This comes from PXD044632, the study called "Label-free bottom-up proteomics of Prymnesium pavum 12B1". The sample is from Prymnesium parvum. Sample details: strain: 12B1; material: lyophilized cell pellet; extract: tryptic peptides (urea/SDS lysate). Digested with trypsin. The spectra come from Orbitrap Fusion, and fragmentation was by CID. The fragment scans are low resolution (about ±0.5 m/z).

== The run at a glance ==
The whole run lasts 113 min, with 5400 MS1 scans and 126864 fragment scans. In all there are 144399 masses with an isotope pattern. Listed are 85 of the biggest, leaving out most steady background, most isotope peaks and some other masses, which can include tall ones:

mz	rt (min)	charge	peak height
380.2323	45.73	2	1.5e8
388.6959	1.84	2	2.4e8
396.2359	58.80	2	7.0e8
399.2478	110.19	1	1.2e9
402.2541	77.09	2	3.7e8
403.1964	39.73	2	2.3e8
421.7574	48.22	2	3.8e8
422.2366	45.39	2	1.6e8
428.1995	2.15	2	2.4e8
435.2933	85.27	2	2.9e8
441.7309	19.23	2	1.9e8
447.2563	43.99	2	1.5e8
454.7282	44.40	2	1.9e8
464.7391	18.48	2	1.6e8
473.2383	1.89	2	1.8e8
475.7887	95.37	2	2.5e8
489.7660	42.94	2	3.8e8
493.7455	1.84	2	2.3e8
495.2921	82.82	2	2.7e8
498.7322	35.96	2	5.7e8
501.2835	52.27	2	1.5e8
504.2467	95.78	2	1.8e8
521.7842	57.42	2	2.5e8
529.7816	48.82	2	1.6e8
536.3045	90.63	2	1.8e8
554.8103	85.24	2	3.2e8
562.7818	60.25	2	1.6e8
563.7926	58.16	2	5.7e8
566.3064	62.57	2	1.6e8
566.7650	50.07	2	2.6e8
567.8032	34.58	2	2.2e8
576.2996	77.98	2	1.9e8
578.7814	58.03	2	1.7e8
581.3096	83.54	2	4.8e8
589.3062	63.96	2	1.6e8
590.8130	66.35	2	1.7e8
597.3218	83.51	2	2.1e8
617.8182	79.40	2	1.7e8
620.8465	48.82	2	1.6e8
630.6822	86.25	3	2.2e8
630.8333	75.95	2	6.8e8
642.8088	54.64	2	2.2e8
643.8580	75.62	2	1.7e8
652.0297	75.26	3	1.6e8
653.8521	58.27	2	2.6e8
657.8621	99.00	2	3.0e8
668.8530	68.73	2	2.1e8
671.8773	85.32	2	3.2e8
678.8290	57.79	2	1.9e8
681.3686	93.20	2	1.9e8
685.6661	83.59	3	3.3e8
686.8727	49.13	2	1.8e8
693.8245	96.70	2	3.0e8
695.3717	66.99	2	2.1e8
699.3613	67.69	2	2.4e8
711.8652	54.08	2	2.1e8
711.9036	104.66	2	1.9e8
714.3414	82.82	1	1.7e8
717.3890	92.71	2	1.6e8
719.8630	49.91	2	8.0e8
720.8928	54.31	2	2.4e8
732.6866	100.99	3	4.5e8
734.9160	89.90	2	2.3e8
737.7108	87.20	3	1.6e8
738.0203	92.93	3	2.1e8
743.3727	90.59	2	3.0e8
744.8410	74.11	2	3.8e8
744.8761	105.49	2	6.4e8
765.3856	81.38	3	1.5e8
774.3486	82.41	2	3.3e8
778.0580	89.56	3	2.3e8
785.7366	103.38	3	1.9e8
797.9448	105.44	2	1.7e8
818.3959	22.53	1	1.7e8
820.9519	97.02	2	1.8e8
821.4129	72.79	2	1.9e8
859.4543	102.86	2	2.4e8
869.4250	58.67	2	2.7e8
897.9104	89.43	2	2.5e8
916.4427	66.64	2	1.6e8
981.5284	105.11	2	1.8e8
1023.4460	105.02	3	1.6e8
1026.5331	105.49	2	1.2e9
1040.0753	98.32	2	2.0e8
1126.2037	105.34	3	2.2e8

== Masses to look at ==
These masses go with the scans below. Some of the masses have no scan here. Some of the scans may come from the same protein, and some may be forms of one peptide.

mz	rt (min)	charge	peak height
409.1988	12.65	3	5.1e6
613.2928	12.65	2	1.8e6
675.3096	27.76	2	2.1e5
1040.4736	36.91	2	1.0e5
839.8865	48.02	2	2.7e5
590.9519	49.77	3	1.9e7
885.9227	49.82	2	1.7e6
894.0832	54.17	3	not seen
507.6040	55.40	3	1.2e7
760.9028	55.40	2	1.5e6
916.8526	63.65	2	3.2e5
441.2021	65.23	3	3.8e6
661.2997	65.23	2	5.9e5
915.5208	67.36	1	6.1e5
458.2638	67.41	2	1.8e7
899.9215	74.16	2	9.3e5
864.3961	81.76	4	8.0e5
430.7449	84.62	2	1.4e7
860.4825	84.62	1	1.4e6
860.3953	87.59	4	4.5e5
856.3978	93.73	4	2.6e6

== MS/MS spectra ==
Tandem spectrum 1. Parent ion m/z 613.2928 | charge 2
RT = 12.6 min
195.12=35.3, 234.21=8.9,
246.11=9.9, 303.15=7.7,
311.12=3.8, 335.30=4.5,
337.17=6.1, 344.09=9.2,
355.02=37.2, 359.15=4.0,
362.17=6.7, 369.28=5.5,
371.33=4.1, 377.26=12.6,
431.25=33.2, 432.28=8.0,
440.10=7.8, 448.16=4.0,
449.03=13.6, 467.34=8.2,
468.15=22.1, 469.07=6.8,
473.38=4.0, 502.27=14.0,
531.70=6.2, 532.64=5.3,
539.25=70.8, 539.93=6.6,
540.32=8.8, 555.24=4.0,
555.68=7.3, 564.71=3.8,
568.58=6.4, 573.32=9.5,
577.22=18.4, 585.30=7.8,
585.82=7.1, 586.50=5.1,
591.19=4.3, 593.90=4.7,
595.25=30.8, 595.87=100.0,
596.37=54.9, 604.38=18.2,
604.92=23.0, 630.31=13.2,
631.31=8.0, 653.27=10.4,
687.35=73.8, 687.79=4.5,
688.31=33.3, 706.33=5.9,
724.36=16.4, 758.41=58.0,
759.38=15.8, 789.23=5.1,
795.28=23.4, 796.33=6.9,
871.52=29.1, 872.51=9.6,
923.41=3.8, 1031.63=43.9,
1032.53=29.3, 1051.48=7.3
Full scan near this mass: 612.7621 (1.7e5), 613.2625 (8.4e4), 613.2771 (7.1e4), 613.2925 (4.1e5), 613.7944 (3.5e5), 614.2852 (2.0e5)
Assignments:
303.15: y2 +QR
431.25: y4 +GA
502.27: y5 +A
573.32: y6 +A
630.31: y7 +G
687.35: y8 +G
344.09: y8^2
758.41: y9 +A
871.52: y10 +L
1031.63: y11 +C[+57.0215]
195.12: b2 +GH
355.02: b3 +C[+57.0215]
468.15: b4 +L
539.25: b5 +A
596.37: b6 +G
653.27: b7 +G
724.36: b8 +A
795.28: b9 +A
923.41: b11 +GA
1051.48: b12 +Q
337.17: b3-H2O
706.33: b8-H2O
604.38: precursor-H2O^2
432.28: y4 13C
469.07: b4 13C
759.38: y9 13C
796.33: b9 13C
872.51: y10 13C
1032.53: y11 13C
Potential peptides:
* GHC[+57.0215]LAGGAAGAQR, 0.99
Source protein: Plant heme peroxidase family profile domain-containing protein (AB1Y20_001053, A0AB34K9R8)

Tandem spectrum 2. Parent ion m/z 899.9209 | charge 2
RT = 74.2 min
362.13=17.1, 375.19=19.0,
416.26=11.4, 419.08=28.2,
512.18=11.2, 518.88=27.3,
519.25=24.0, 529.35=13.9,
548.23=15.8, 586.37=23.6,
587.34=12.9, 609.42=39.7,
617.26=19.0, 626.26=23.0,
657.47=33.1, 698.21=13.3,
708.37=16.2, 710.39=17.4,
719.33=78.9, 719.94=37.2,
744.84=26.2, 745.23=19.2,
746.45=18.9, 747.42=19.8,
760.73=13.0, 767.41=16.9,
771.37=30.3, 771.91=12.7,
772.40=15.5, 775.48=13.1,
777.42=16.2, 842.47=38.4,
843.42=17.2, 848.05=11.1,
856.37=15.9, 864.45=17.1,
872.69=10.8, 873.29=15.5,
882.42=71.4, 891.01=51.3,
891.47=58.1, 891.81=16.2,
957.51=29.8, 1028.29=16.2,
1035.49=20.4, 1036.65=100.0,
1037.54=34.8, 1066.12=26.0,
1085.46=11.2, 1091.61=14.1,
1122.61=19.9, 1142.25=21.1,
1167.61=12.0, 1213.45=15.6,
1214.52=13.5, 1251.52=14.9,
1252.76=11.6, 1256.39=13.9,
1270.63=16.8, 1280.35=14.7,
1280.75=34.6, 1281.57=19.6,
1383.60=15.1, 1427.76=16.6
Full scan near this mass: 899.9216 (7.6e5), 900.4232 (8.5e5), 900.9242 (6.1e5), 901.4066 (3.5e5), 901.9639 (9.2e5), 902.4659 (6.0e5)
Assignments:
416.26: y4
529.35: y5 +L
586.37: y6 +G
657.47: y7 +A
771.37: y8 +N
842.47: y9 +A
1036.65: y11 +HG
518.88: y11^2
1251.52: y13 +SQ
719.33: y15^2 +GE
362.13: b3 +[+27.9949]-FAD
419.08: b4 +G
548.23: b5 +E
957.51: b9
1028.29: b10 +A
1142.25: b11 +N
1213.45: b12 +A
1270.63: b13 +G
1383.60: b14 +L
617.26: b6-H2O
745.23: b7-H2O
882.42: b8-H2O
891.01: precursor-H2O^2
843.42: y9 13C
1037.54: y11 13C
1214.52: b12 13C
Potential peptides:
* [+27.9949]-FADGESQHGANAGLGIAR, 0.90
Source protein: Plant heme peroxidase family profile domain-containing protein (AB1Y20_001053, A0AB34K9R8)

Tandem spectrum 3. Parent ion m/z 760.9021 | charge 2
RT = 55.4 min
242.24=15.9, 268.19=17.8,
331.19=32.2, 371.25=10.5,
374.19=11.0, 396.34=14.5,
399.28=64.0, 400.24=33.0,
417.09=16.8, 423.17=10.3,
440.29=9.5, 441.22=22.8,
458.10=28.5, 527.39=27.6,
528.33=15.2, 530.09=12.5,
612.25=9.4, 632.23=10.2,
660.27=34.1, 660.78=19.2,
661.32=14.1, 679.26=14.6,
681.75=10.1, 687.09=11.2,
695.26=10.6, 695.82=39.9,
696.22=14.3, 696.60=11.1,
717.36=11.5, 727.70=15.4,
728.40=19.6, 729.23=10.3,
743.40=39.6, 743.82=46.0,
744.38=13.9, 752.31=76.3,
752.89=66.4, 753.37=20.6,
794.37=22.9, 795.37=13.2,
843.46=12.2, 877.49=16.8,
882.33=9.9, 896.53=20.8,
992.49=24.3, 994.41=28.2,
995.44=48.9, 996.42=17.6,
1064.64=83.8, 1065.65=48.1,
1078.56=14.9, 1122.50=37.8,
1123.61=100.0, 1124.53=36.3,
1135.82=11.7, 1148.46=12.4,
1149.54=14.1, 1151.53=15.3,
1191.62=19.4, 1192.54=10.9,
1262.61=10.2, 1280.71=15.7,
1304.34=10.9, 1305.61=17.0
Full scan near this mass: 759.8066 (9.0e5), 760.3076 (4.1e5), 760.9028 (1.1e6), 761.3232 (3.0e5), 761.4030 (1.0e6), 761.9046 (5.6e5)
Assignments:
399.28: y4
527.39: y5 +K
242.24: b2 +LQ
371.25: b3 +E
679.26: b6 +NGH
794.37: b7 +D
441.22: b8^2 +S
994.41: b9 +L
1122.50: b10 +K
1262.61: y12-NH3
1191.62: a11
752.31: precursor-H2O^2
795.37: b7 13C
Potential peptides:
* LQENGHDSLKPVAI, 0.99
Source protein: Plant heme peroxidase family profile domain-containing protein (AB1Y20_001053, A0AB34K9R8)

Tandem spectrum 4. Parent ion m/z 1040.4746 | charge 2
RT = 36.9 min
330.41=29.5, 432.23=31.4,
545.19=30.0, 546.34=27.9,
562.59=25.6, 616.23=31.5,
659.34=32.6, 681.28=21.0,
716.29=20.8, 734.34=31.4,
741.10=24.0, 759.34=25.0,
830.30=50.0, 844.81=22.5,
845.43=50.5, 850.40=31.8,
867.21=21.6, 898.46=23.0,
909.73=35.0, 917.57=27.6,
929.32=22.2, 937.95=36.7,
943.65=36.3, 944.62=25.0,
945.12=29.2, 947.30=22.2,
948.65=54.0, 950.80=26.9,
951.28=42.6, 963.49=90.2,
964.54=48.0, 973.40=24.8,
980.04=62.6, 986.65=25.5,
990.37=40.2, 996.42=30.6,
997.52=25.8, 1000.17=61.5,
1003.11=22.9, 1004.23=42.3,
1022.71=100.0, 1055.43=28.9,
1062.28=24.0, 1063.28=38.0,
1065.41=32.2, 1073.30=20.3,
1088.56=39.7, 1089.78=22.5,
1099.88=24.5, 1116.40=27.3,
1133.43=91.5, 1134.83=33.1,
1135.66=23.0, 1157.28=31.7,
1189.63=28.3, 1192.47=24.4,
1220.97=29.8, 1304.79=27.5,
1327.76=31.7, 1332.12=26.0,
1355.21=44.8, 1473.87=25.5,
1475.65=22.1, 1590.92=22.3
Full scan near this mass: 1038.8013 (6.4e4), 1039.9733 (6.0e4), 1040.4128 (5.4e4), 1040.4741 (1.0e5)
Assignments:
734.34: y7
963.49: y9 +TQ
1133.43: y11 +AV
1475.65: y15
1590.92: y16 +D
432.23: b4
1116.40: b12
716.29: y7-H2O
759.34: b8-NH3
830.30: b9-NH3
929.32: b10-NH3
964.54: y9 13C
Potential peptides:
* QSESGDGDAVAVTQTSSSPQK as its M+1 isotope, 0.90
Source protein: Uncharacterized protein (AB1Y20_013937, A0AB34IFW1)

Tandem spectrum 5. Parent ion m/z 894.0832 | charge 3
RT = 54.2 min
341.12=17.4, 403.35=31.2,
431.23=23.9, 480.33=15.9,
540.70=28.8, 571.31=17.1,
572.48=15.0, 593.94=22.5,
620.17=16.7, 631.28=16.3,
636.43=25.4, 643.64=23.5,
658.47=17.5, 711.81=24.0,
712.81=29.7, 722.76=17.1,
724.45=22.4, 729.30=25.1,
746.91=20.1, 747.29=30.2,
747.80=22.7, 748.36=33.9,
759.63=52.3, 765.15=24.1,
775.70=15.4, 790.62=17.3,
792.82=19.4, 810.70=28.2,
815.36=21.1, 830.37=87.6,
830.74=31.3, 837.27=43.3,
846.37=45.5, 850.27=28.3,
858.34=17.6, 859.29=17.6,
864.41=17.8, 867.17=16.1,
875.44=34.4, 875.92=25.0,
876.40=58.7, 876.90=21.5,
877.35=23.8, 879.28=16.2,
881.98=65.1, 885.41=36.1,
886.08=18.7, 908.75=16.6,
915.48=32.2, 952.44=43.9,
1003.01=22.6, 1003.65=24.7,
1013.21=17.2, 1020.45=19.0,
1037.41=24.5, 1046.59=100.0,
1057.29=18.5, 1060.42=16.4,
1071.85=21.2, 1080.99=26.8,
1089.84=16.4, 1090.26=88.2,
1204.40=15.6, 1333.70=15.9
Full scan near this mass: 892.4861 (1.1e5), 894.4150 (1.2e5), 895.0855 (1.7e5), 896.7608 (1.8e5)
Assignments:
747.29: y7
875.44: y8 +K
636.43: y12^2
952.44: y18^2
1003.01: y19^2 +T
1046.59: y20^2 +S
1090.26: y21^2 +S
431.23: b4
864.41: b9
1060.42: b11 +PV
858.34: y8-NH3
571.31: b6-H2O
846.37: b9-H2O
729.30: y14^2 or y7-H2O
Potential peptides:
* VDTDASSTSPVYADEPAVKP[+15.9949]SEEAAK, 0.35
Source protein: Uncharacterized protein (AB1Y20_013937, A0AB34IFW1), if the peptide is right

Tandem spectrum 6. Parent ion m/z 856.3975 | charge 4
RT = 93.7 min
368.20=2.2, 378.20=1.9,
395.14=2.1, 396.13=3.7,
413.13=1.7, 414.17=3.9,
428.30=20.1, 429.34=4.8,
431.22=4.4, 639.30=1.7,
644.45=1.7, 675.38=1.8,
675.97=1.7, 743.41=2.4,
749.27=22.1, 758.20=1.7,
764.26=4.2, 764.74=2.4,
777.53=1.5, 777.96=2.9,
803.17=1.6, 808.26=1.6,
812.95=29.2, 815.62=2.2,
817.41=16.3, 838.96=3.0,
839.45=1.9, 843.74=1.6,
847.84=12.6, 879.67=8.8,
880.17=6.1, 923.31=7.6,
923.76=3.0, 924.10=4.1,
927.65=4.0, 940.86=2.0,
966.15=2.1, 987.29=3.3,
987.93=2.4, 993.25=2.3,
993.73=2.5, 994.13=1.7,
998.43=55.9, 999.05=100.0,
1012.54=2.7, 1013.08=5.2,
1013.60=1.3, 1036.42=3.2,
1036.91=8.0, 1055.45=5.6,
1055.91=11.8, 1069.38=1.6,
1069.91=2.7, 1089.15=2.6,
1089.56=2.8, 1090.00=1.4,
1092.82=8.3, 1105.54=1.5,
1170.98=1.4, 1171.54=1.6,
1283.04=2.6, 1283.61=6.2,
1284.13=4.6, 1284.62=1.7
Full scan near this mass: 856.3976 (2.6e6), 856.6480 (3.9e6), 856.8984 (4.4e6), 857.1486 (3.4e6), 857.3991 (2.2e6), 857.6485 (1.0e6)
Assignments:
428.30: y4
743.41: y7 +VTD
927.65: y9 +AL
1283.04: y23^2
998.43: y27^3
431.22: b5
749.27: b14^2
1284.13: b24^2
999.05: b28^3
1092.82: b31^3 +PAL
414.17: b5-NH3
429.34: y4 13C
Potential peptides:
* ASTGNPQMAC[+57.0215]DEHPGLMMLTTDHALVTDPALK, 0.99
Source protein: Plant heme peroxidase family profile domain-containing protein (AB1Y20_001053, A0AB34K9R8)

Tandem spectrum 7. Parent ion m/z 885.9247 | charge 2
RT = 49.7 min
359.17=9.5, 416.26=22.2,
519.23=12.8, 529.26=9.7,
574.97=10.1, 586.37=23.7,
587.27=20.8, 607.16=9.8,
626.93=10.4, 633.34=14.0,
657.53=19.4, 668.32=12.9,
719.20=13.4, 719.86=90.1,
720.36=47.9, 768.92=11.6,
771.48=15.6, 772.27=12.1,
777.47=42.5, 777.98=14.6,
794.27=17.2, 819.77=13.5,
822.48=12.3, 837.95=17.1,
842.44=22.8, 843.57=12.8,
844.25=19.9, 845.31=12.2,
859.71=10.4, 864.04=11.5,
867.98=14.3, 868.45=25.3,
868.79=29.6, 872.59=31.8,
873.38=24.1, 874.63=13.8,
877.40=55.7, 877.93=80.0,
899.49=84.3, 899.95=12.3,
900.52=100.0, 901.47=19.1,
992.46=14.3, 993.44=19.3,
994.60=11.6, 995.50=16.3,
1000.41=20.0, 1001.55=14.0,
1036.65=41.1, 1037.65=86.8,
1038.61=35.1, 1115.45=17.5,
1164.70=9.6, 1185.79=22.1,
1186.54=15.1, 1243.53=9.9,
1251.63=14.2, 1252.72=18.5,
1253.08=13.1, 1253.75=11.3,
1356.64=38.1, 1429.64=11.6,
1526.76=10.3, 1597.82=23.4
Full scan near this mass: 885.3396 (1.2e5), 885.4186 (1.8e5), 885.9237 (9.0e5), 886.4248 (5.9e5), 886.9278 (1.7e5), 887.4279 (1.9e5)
Compared with scan 2, this peptide measures about 27.99 Da lighter. Shared peaks include scan 2's y4, y5, y6, y7, y8, y9, y11 and y13. Shifted by that mass: scan 2's b10 to 1000.41.
Assignments:
359.17: y3 +IAR
416.26: y4 +G
529.26: y5 +L
586.37: y6 +G
657.53: y7 +A
771.48: y8 +N
842.44: y9 +A
899.49: y10 +G
1036.65: y11 +H
1164.70: y12 +Q
1251.63: y13 +S
719.86: y15^2 +GE
607.16: b6
1000.41: b10
877.40: precursor-H2O^2
843.57: y9 13C
1001.55: b10 13C
Potential peptides:
* FADGESQHGANAGLGIAR, 0.99
Source protein: Plant heme peroxidase family profile domain-containing protein (AB1Y20_001053, A0AB34K9R8)

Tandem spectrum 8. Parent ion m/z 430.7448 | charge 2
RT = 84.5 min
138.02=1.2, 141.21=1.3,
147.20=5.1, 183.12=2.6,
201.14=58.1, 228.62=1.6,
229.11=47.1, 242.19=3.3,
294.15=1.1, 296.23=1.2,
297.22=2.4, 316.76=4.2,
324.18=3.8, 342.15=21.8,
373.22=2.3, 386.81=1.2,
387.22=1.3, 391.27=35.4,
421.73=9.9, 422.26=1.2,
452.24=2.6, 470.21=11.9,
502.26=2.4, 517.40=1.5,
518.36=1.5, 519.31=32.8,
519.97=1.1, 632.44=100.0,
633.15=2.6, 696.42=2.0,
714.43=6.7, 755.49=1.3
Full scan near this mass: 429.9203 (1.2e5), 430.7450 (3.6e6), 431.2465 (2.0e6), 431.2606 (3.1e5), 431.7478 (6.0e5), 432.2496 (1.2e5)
Assignments:
147.20: y1 +K
294.15: y2 +F
391.27: y3 +P
519.31: y4 +Q
632.44: y5 +L
316.76: y5^2
229.11: b2 +DL
342.15: b3 +L
470.21: b4 +Q
714.43: b6 +PF
502.26: y4-NH3
324.18: b3-H2O
452.24: b4-H2O
696.42: b6-H2O
201.14: a2
421.73: precursor-H2O^2
Potential peptides:
* DLLQPFK, 0.99
Source protein: Plant heme peroxidase family profile domain-containing protein (AB1Y20_001053, A0AB34K9R8)

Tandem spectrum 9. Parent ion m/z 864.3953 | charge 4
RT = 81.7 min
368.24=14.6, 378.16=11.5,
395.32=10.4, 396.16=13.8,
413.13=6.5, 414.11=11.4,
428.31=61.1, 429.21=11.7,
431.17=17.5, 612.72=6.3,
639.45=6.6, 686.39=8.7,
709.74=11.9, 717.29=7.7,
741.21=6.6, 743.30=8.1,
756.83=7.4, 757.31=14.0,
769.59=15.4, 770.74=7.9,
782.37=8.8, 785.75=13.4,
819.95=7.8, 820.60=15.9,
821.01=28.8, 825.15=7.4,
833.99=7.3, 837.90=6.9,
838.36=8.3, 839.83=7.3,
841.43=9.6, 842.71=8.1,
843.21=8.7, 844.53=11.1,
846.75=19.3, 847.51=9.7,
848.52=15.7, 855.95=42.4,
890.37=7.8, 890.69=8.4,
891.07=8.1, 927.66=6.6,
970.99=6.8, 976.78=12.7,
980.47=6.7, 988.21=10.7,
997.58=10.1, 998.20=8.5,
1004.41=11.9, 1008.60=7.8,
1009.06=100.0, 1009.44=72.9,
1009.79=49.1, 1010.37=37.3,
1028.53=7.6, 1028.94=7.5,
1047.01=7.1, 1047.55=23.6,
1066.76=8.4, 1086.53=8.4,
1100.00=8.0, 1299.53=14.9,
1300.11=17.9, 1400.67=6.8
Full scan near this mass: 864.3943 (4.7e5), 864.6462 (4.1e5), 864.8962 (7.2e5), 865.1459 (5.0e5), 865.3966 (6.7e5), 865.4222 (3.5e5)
Compared with scan 6, the neutral mass is about 31.99 Da heavier. Recurring here: scan 6's b5, y4, y7 and y9. Shifted by that mass, divided by the ion's charge: that scan's b24^2 to 1300.11, b28^3 to 1009.79, y23^2 to 1299.53, y27^3 to 1009.06.
Assignments:
428.31: y4
743.30: y7 +VTD
927.66: y9 +AL
686.39: y19^3
1299.53: y23^2
890.37: y24^3 +A
976.78: y26^3 +QM
1009.06: y27^3 +P
1047.01: y28^3 +N
431.17: b5
833.99: b16^2
1300.11: b24^2
1009.79: b28^3
1047.55: y10-NH3
413.13: b5-H2O
414.11: b5-NH3
841.43: b9-NH3
429.21: y4 13C
Potential peptides:
* ASTGNPQMAC[+57.0215]DEHPGLM[+15.9949]M[+15.9949]LTTDHALVTDPALK, 0.80
* ASTGNPQM[+15.9949]AC[+57.0215]DEHPGLMM[+15.9949]LTTDHALVTDPALK, 0.05
Source protein: Plant heme peroxidase family profile domain-containing protein (AB1Y20_001053, A0AB34K9R8)

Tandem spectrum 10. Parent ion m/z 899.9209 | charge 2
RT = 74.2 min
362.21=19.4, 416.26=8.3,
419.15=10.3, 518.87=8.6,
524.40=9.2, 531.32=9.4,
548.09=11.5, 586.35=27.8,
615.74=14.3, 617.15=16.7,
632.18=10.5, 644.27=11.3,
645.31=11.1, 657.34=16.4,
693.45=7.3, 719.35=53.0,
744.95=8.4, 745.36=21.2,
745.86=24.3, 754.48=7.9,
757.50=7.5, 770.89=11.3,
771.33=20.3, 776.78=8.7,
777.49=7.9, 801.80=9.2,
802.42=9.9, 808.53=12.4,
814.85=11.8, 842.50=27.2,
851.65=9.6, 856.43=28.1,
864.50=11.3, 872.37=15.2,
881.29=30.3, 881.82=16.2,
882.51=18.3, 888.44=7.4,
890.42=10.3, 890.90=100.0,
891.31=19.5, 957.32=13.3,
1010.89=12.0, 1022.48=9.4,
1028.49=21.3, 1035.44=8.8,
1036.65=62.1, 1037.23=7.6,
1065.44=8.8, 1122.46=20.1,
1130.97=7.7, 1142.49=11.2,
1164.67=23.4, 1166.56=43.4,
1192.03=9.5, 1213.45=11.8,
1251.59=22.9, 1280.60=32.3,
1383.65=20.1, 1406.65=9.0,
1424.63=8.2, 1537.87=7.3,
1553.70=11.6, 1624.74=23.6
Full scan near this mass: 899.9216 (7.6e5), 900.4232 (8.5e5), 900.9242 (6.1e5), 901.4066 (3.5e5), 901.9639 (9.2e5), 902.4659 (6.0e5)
Same precursor as scan 2 and at about the same time. The peaks in common include scan 2's y6, y7, y8, y9, y11, y11^2, y13 and y15^2.
Assignments:
416.26: y4
586.35: y6 +GL
657.34: y7 +A
771.33: y8 +N
842.50: y9 +A
1036.65: y11 +HG
518.87: y11^2
1164.67: y12 +Q
1251.59: y13 +S
719.35: y15^2 +GE
362.21: b3 +[+27.9949]-FAD
419.15: b4 +G
548.09: b5 +E
957.32: b9
1028.49: b10 +A
1142.49: b11 +N
1213.45: b12 +A
1383.65: b14 +GL
1553.70: b16 +GI
1624.74: b17 +A
754.48: y8-NH3
617.15: b6-H2O
745.36: b7-H2O
872.37: a8
890.90: precursor-H2O^2
Potential peptides:
* [+27.9949]-FADGESQHGANAGLGIAR, 0.85
Source protein: Plant heme peroxidase family profile domain-containing protein (AB1Y20_001053, A0AB34K9R8)

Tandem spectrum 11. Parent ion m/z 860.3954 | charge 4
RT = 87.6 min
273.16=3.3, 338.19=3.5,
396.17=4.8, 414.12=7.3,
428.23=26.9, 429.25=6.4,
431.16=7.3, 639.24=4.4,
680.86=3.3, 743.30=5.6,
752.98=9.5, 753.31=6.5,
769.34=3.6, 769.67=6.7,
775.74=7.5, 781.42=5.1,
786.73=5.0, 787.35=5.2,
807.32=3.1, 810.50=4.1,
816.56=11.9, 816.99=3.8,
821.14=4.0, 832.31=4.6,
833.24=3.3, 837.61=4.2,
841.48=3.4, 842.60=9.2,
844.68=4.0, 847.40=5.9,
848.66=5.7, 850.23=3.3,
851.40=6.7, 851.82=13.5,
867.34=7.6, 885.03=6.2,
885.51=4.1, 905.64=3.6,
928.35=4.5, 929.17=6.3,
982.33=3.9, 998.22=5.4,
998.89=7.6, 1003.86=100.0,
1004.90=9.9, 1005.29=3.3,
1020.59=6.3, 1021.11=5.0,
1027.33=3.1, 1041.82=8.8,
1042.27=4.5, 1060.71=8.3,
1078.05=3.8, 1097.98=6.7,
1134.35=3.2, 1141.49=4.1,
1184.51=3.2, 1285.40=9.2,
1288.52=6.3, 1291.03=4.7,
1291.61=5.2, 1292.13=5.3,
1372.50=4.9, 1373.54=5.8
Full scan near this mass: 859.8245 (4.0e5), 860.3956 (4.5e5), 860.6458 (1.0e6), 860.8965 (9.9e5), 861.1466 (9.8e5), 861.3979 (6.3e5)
Against scan 6, the neutral mass is about 15.99 Da heavier. Recurring here: scan 6's b5, y4 and y7. Shifted by that mass, divided by the ion's charge: that scan's b24^2 to 1292.13, y27^3 to 1003.86.
Assignments:
428.23: y4
743.30: y7 +VTD
1003.86: y27^3
1041.82: y28^3 +N
431.16: b5
787.35: b8 +PQM
1292.13: b24^2
414.12: b5-NH3
639.24: b7-NH3
1060.71: y29^3 or b30^3
429.25: y4 13C
Potential peptides:
* ASTGNPQMAC[+57.0215]DEHPGLMM[+15.9949]LTTDHALVTDPALK, 0.55
* ASTGNPQMAC[+57.0215]DEHPGLM[+15.9949]MLTTDHALVTDPALK, 0.35
Source protein: Plant heme peroxidase family profile domain-containing protein (AB1Y20_001053, A0AB34K9R8)

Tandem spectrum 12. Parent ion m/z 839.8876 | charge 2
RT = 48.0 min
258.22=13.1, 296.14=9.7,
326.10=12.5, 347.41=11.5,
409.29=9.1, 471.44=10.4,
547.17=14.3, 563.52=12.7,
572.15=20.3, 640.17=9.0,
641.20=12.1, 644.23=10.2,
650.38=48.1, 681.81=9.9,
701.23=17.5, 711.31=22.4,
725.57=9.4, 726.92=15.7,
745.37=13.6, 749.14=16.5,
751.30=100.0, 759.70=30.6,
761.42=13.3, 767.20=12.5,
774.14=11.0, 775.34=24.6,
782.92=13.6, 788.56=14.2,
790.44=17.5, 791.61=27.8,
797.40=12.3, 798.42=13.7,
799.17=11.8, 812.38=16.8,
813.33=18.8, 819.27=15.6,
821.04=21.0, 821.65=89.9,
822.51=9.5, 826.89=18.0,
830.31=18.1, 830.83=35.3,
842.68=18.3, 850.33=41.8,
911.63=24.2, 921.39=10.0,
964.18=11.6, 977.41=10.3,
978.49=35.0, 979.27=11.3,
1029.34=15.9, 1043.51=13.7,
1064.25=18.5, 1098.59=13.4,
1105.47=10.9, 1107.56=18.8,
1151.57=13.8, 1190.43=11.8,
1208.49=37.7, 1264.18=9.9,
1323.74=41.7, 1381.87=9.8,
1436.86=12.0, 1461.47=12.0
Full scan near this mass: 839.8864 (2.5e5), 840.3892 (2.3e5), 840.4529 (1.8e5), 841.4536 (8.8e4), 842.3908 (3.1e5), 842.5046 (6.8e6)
Assignments:
650.38: y6
751.30: y7 +T
850.33: y8 +V
921.39: y9 +A
978.49: y10 +G
1107.56: y11 +E
1208.49: y12 +T
1323.74: y13 +D
1436.86: y14 +L
782.92: y16^2 +AG
572.15: b6
701.23: b7 +E
1029.34: b11
1461.47: b15
1190.43: y12-H2O
812.38: b9-NH3
1098.59: b12-H2O
830.83: precursor-H2O^2
Potential peptides:
* NAGLDTEGAVTSSEEAK, 0.99
Source protein: Uncharacterized protein (AB1Y20_013937, A0AB34IFW1)

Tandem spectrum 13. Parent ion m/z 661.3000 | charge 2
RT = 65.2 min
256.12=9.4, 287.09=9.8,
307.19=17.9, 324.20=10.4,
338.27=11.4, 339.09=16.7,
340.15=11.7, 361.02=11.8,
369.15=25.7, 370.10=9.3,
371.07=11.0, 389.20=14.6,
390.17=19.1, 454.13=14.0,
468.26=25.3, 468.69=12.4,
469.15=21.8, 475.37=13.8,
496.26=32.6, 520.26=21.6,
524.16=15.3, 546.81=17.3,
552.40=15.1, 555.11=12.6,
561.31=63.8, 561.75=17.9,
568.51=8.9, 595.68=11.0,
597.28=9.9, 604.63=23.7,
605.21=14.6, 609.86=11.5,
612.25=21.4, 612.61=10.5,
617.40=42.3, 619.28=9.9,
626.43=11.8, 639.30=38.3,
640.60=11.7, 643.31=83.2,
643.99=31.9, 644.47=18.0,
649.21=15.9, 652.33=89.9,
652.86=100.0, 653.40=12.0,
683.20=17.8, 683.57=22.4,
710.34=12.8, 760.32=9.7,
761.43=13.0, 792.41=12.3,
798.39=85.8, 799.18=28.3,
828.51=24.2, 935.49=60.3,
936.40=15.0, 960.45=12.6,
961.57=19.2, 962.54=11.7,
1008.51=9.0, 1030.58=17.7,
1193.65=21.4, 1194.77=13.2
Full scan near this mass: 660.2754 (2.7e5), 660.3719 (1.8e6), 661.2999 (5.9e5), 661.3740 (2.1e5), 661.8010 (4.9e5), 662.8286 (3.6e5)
Assignments:
307.19: y2 +C[+57.0215]K
454.13: y3 +F
612.25: y5 +GT
798.39: y7 +DA
935.49: y8 +H
468.26: y8^2
561.31: y9^2 +W
524.16: b4
639.30: b5 +D
710.34: b6 +A
369.15: b3-H2O
496.26: a4
652.33: precursor-H2O^2
370.10: b3-H2O 13C
936.40: y8 13C
Potential peptides:
* LSWHDAGTFC[+57.0215]K, 0.99
Source protein: Plant heme peroxidase family profile domain-containing protein (AB1Y20_001053, A0AB34K9R8)

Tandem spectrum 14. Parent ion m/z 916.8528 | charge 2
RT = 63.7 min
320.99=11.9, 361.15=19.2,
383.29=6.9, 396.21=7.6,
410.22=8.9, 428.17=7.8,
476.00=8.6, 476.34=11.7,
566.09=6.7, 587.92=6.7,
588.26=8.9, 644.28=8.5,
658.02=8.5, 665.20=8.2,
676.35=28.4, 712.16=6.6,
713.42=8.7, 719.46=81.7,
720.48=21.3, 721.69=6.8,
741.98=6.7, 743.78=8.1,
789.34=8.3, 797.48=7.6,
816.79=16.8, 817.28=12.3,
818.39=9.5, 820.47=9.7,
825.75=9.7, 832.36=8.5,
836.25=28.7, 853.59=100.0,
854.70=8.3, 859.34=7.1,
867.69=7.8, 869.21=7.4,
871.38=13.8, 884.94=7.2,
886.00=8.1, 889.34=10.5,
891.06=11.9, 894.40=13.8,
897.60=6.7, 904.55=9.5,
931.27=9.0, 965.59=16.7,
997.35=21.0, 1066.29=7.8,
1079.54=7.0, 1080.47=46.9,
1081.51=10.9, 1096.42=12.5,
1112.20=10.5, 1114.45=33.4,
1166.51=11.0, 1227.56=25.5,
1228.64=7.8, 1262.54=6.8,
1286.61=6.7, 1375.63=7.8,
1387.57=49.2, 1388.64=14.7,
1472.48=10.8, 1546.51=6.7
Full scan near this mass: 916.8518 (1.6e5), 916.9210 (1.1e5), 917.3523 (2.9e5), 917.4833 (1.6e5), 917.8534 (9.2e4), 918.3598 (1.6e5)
Assignments:
361.15: y3 +GER
476.34: y4 +D
676.35: y6 +SL
836.25: y7 +C[+57.0215]
965.59: y8 +E
1080.47: y9 +D
1227.56: y10 +F
1387.57: y11 +C[+57.0215]
816.79: y14^2 +SSA
997.35: b9
1472.48: b13
428.17: b5-H2O
588.26: b6-H2O
1081.51: y9 13C
1228.64: y10 13C
1388.64: y11 13C
Potential peptides:
* EASSAC[+57.0215]FDEC[+57.0215]SLDGER, 0.99
Source protein: Uncharacterized protein (AB1Y20_013375, A0AB34IF57)

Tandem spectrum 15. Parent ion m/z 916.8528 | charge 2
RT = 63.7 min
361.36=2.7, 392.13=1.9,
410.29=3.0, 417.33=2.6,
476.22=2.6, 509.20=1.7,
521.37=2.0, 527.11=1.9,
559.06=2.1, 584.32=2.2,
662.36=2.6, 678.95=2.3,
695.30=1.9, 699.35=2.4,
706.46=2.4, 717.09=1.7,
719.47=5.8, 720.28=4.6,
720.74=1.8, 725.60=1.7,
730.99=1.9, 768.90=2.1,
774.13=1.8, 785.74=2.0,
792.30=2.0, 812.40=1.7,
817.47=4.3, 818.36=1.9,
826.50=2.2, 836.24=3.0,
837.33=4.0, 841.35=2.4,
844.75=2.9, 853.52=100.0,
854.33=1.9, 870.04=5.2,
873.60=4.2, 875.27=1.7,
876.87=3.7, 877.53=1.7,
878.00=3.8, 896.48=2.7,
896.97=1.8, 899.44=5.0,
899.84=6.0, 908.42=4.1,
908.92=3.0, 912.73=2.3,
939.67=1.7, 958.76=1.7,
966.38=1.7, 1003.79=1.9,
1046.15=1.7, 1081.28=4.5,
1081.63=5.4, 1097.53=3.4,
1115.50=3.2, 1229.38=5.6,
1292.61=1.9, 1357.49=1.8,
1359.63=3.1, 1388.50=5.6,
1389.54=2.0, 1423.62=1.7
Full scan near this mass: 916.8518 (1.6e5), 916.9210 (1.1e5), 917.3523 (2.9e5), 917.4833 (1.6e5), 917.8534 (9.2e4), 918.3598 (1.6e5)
Same precursor as scan 14 and at about the same time. Recurring here: scan 14's y3, y4 and y7.
Assignments:
361.36: y3 +GER
476.22: y4 +D
836.24: y7 +C[+57.0215]SL
Potential peptides:
* EASSAC[+57.0215]FDEC[+57.0215]SLDGER, 0.60
Source protein: Uncharacterized protein (AB1Y20_013375, A0AB34IF57), if the peptide is right

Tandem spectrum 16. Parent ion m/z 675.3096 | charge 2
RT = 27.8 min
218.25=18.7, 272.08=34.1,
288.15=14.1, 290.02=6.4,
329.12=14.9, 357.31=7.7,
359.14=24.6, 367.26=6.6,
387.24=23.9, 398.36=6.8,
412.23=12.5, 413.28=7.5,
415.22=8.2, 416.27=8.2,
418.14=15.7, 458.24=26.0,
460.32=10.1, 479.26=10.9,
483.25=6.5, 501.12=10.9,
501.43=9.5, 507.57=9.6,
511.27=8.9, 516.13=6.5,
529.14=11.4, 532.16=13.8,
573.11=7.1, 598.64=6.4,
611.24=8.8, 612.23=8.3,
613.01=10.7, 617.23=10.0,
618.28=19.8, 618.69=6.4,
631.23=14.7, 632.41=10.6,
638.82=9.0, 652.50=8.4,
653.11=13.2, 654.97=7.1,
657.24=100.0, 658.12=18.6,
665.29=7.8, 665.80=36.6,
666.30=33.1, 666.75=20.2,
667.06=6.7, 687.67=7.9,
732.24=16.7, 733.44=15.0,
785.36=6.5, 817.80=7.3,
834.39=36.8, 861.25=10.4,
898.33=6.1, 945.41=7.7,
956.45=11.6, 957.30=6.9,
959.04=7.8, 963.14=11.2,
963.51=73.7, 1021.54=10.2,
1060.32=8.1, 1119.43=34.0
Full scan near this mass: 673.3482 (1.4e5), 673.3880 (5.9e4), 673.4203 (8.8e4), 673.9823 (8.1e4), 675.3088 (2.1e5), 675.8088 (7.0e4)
Assignments:
272.08: y2 +PR
460.32: y4 +ST
618.28: y6 +AS
367.26: y7^2 +D
834.39: y8 +T
963.51: y9 +E
1119.43: y11 +GV
288.15: b3 +TEG
387.24: b4 +V
516.13: b5 +E
617.23: b6 +T
732.24: b7 +D
945.41: y9-H2O
785.36: b8-H2O
1060.32: b11-H2O
359.14: a4
666.30: precursor-H2O^2
Potential peptides:
* TEGVETDASSTPR, 0.99
Source protein: Uncharacterized protein (AB1Y20_013937, A0AB34IFW1)

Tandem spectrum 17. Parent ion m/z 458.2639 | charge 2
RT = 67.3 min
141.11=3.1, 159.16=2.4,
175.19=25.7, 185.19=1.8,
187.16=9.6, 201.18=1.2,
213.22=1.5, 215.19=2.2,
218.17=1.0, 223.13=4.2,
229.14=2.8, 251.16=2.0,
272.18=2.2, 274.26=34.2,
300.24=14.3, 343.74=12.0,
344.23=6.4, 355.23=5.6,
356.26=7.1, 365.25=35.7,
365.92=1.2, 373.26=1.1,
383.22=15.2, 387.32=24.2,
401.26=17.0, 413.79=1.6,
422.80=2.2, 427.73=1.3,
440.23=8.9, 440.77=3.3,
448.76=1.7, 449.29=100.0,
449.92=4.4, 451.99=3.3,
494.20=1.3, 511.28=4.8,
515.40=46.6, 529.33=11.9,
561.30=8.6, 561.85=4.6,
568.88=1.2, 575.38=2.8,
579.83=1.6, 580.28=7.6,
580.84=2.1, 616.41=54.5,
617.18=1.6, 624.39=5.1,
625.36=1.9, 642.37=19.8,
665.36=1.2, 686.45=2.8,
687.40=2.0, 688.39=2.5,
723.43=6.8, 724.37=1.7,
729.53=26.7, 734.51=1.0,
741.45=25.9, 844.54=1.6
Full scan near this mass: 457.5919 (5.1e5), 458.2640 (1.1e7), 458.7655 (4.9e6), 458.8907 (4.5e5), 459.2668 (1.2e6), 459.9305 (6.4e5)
Assignments:
175.19: y1 +R
274.26: y2 +V
387.32: y3 +L
515.40: y4 +Q
616.41: y5 +T
729.53: y6 +L
365.25: y6^2
422.80: y7^2 +D
187.16: b2 +AD
300.24: b3 +L
401.26: b4 +T
529.33: b5 +Q
642.37: b6 +L
741.45: b7 +V
383.22: b4-H2O
511.28: b5-H2O
624.39: b6-H2O
723.43: b7-H2O
159.16: a2
272.18: a3
449.29: precursor-H2O^2
Potential peptides:
* ADLTQLVR, 0.99
Source protein: Plant heme peroxidase family profile domain-containing protein (AB1Y20_001053, A0AB34K9R8)

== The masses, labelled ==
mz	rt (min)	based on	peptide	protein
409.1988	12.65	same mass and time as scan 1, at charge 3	GHC[+57.0215]LAGGAAGAQR	Plant heme peroxidase family profile domain-containing protein (A0AB34K9R8)
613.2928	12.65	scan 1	GHC[+57.0215]LAGGAAGAQR	Plant heme peroxidase family profile domain-containing protein (A0AB34K9R8)
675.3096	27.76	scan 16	TEGVETDASSTPR	Uncharacterized protein (A0AB34IFW1)
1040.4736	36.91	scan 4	QSESGDGDAVAVTQTSSSPQK as its M+1 isotope	Uncharacterized protein (A0AB34IFW1)
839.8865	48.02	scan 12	NAGLDTEGAVTSSEEAK	Uncharacterized protein (A0AB34IFW1)
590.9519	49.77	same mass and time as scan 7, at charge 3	FADGESQHGANAGLGIAR	Plant heme peroxidase family profile domain-containing protein (A0AB34K9R8)
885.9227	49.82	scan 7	FADGESQHGANAGLGIAR	Plant heme peroxidase family profile domain-containing protein (A0AB34K9R8)
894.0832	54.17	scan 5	VDTDASSTSPVYADEPAVKP[+15.9949]SEEAAK (only a guess)	Uncharacterized protein (A0AB34IFW1), if the peptide is right
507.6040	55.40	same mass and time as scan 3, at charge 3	LQENGHDSLKPVAI	Plant heme peroxidase family profile domain-containing protein (A0AB34K9R8)
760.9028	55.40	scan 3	LQENGHDSLKPVAI	Plant heme peroxidase family profile domain-containing protein (A0AB34K9R8)
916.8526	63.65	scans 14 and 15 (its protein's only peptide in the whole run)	EASSAC[+57.0215]FDEC[+57.0215]SLDGER	Uncharacterized protein (A0AB34IF57) (rests on one peptide)
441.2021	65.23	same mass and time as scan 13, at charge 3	LSWHDAGTFC[+57.0215]K	Plant heme peroxidase family profile domain-containing protein (A0AB34K9R8)
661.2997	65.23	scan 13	LSWHDAGTFC[+57.0215]K	Plant heme peroxidase family profile domain-containing protein (A0AB34K9R8)
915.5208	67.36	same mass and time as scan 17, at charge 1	ADLTQLVR	Plant heme peroxidase family profile domain-containing protein (A0AB34K9R8)
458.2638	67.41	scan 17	ADLTQLVR	Plant heme peroxidase family profile domain-containing protein (A0AB34K9R8)
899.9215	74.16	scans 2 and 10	[+27.9949]-FADGESQHGANAGLGIAR	Plant heme peroxidase family profile domain-containing protein (A0AB34K9R8)
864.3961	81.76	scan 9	ASTGNPQMAC[+57.0215]DEHPGLM[+15.9949]M[+15.9949]LTTDHALVTDPALK (site uncertain)	Plant heme peroxidase family profile domain-containing protein (A0AB34K9R8)
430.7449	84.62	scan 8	DLLQPFK	Plant heme peroxidase family profile domain-containing protein (A0AB34K9R8)
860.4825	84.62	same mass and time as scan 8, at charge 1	DLLQPFK	Plant heme peroxidase family profile domain-containing protein (A0AB34K9R8)
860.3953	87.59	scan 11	ASTGNPQMAC[+57.0215]DEHPGLMM[+15.9949]LTTDHALVTDPALK (site uncertain)	Plant heme peroxidase family profile domain-containing protein (A0AB34K9R8)
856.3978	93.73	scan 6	ASTGNPQMAC[+57.0215]DEHPGLMMLTTDHALVTDPALK	Plant heme peroxidase family profile domain-containing protein (A0AB34K9R8)

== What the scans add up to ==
- Scans 1, 2, 3, 6, 7, 8, 9, 10, 11, 13 and 17: 7 peptides of Plant heme peroxidase family profile domain-containing protein (AB1Y20_001053, A0AB34K9R8). These scans cover residues 43-50, 61-71, 77-114, 235-266 and 290-303 of its 303 residues.
- Scans 4, 12 and 16: 3 peptides of Uncharacterized protein (AB1Y20_013937, A0AB34IFW1). These scans cover residues 123-139, 243-255 and 748-768 of its 1013 residues. Scan 5 may belong here too.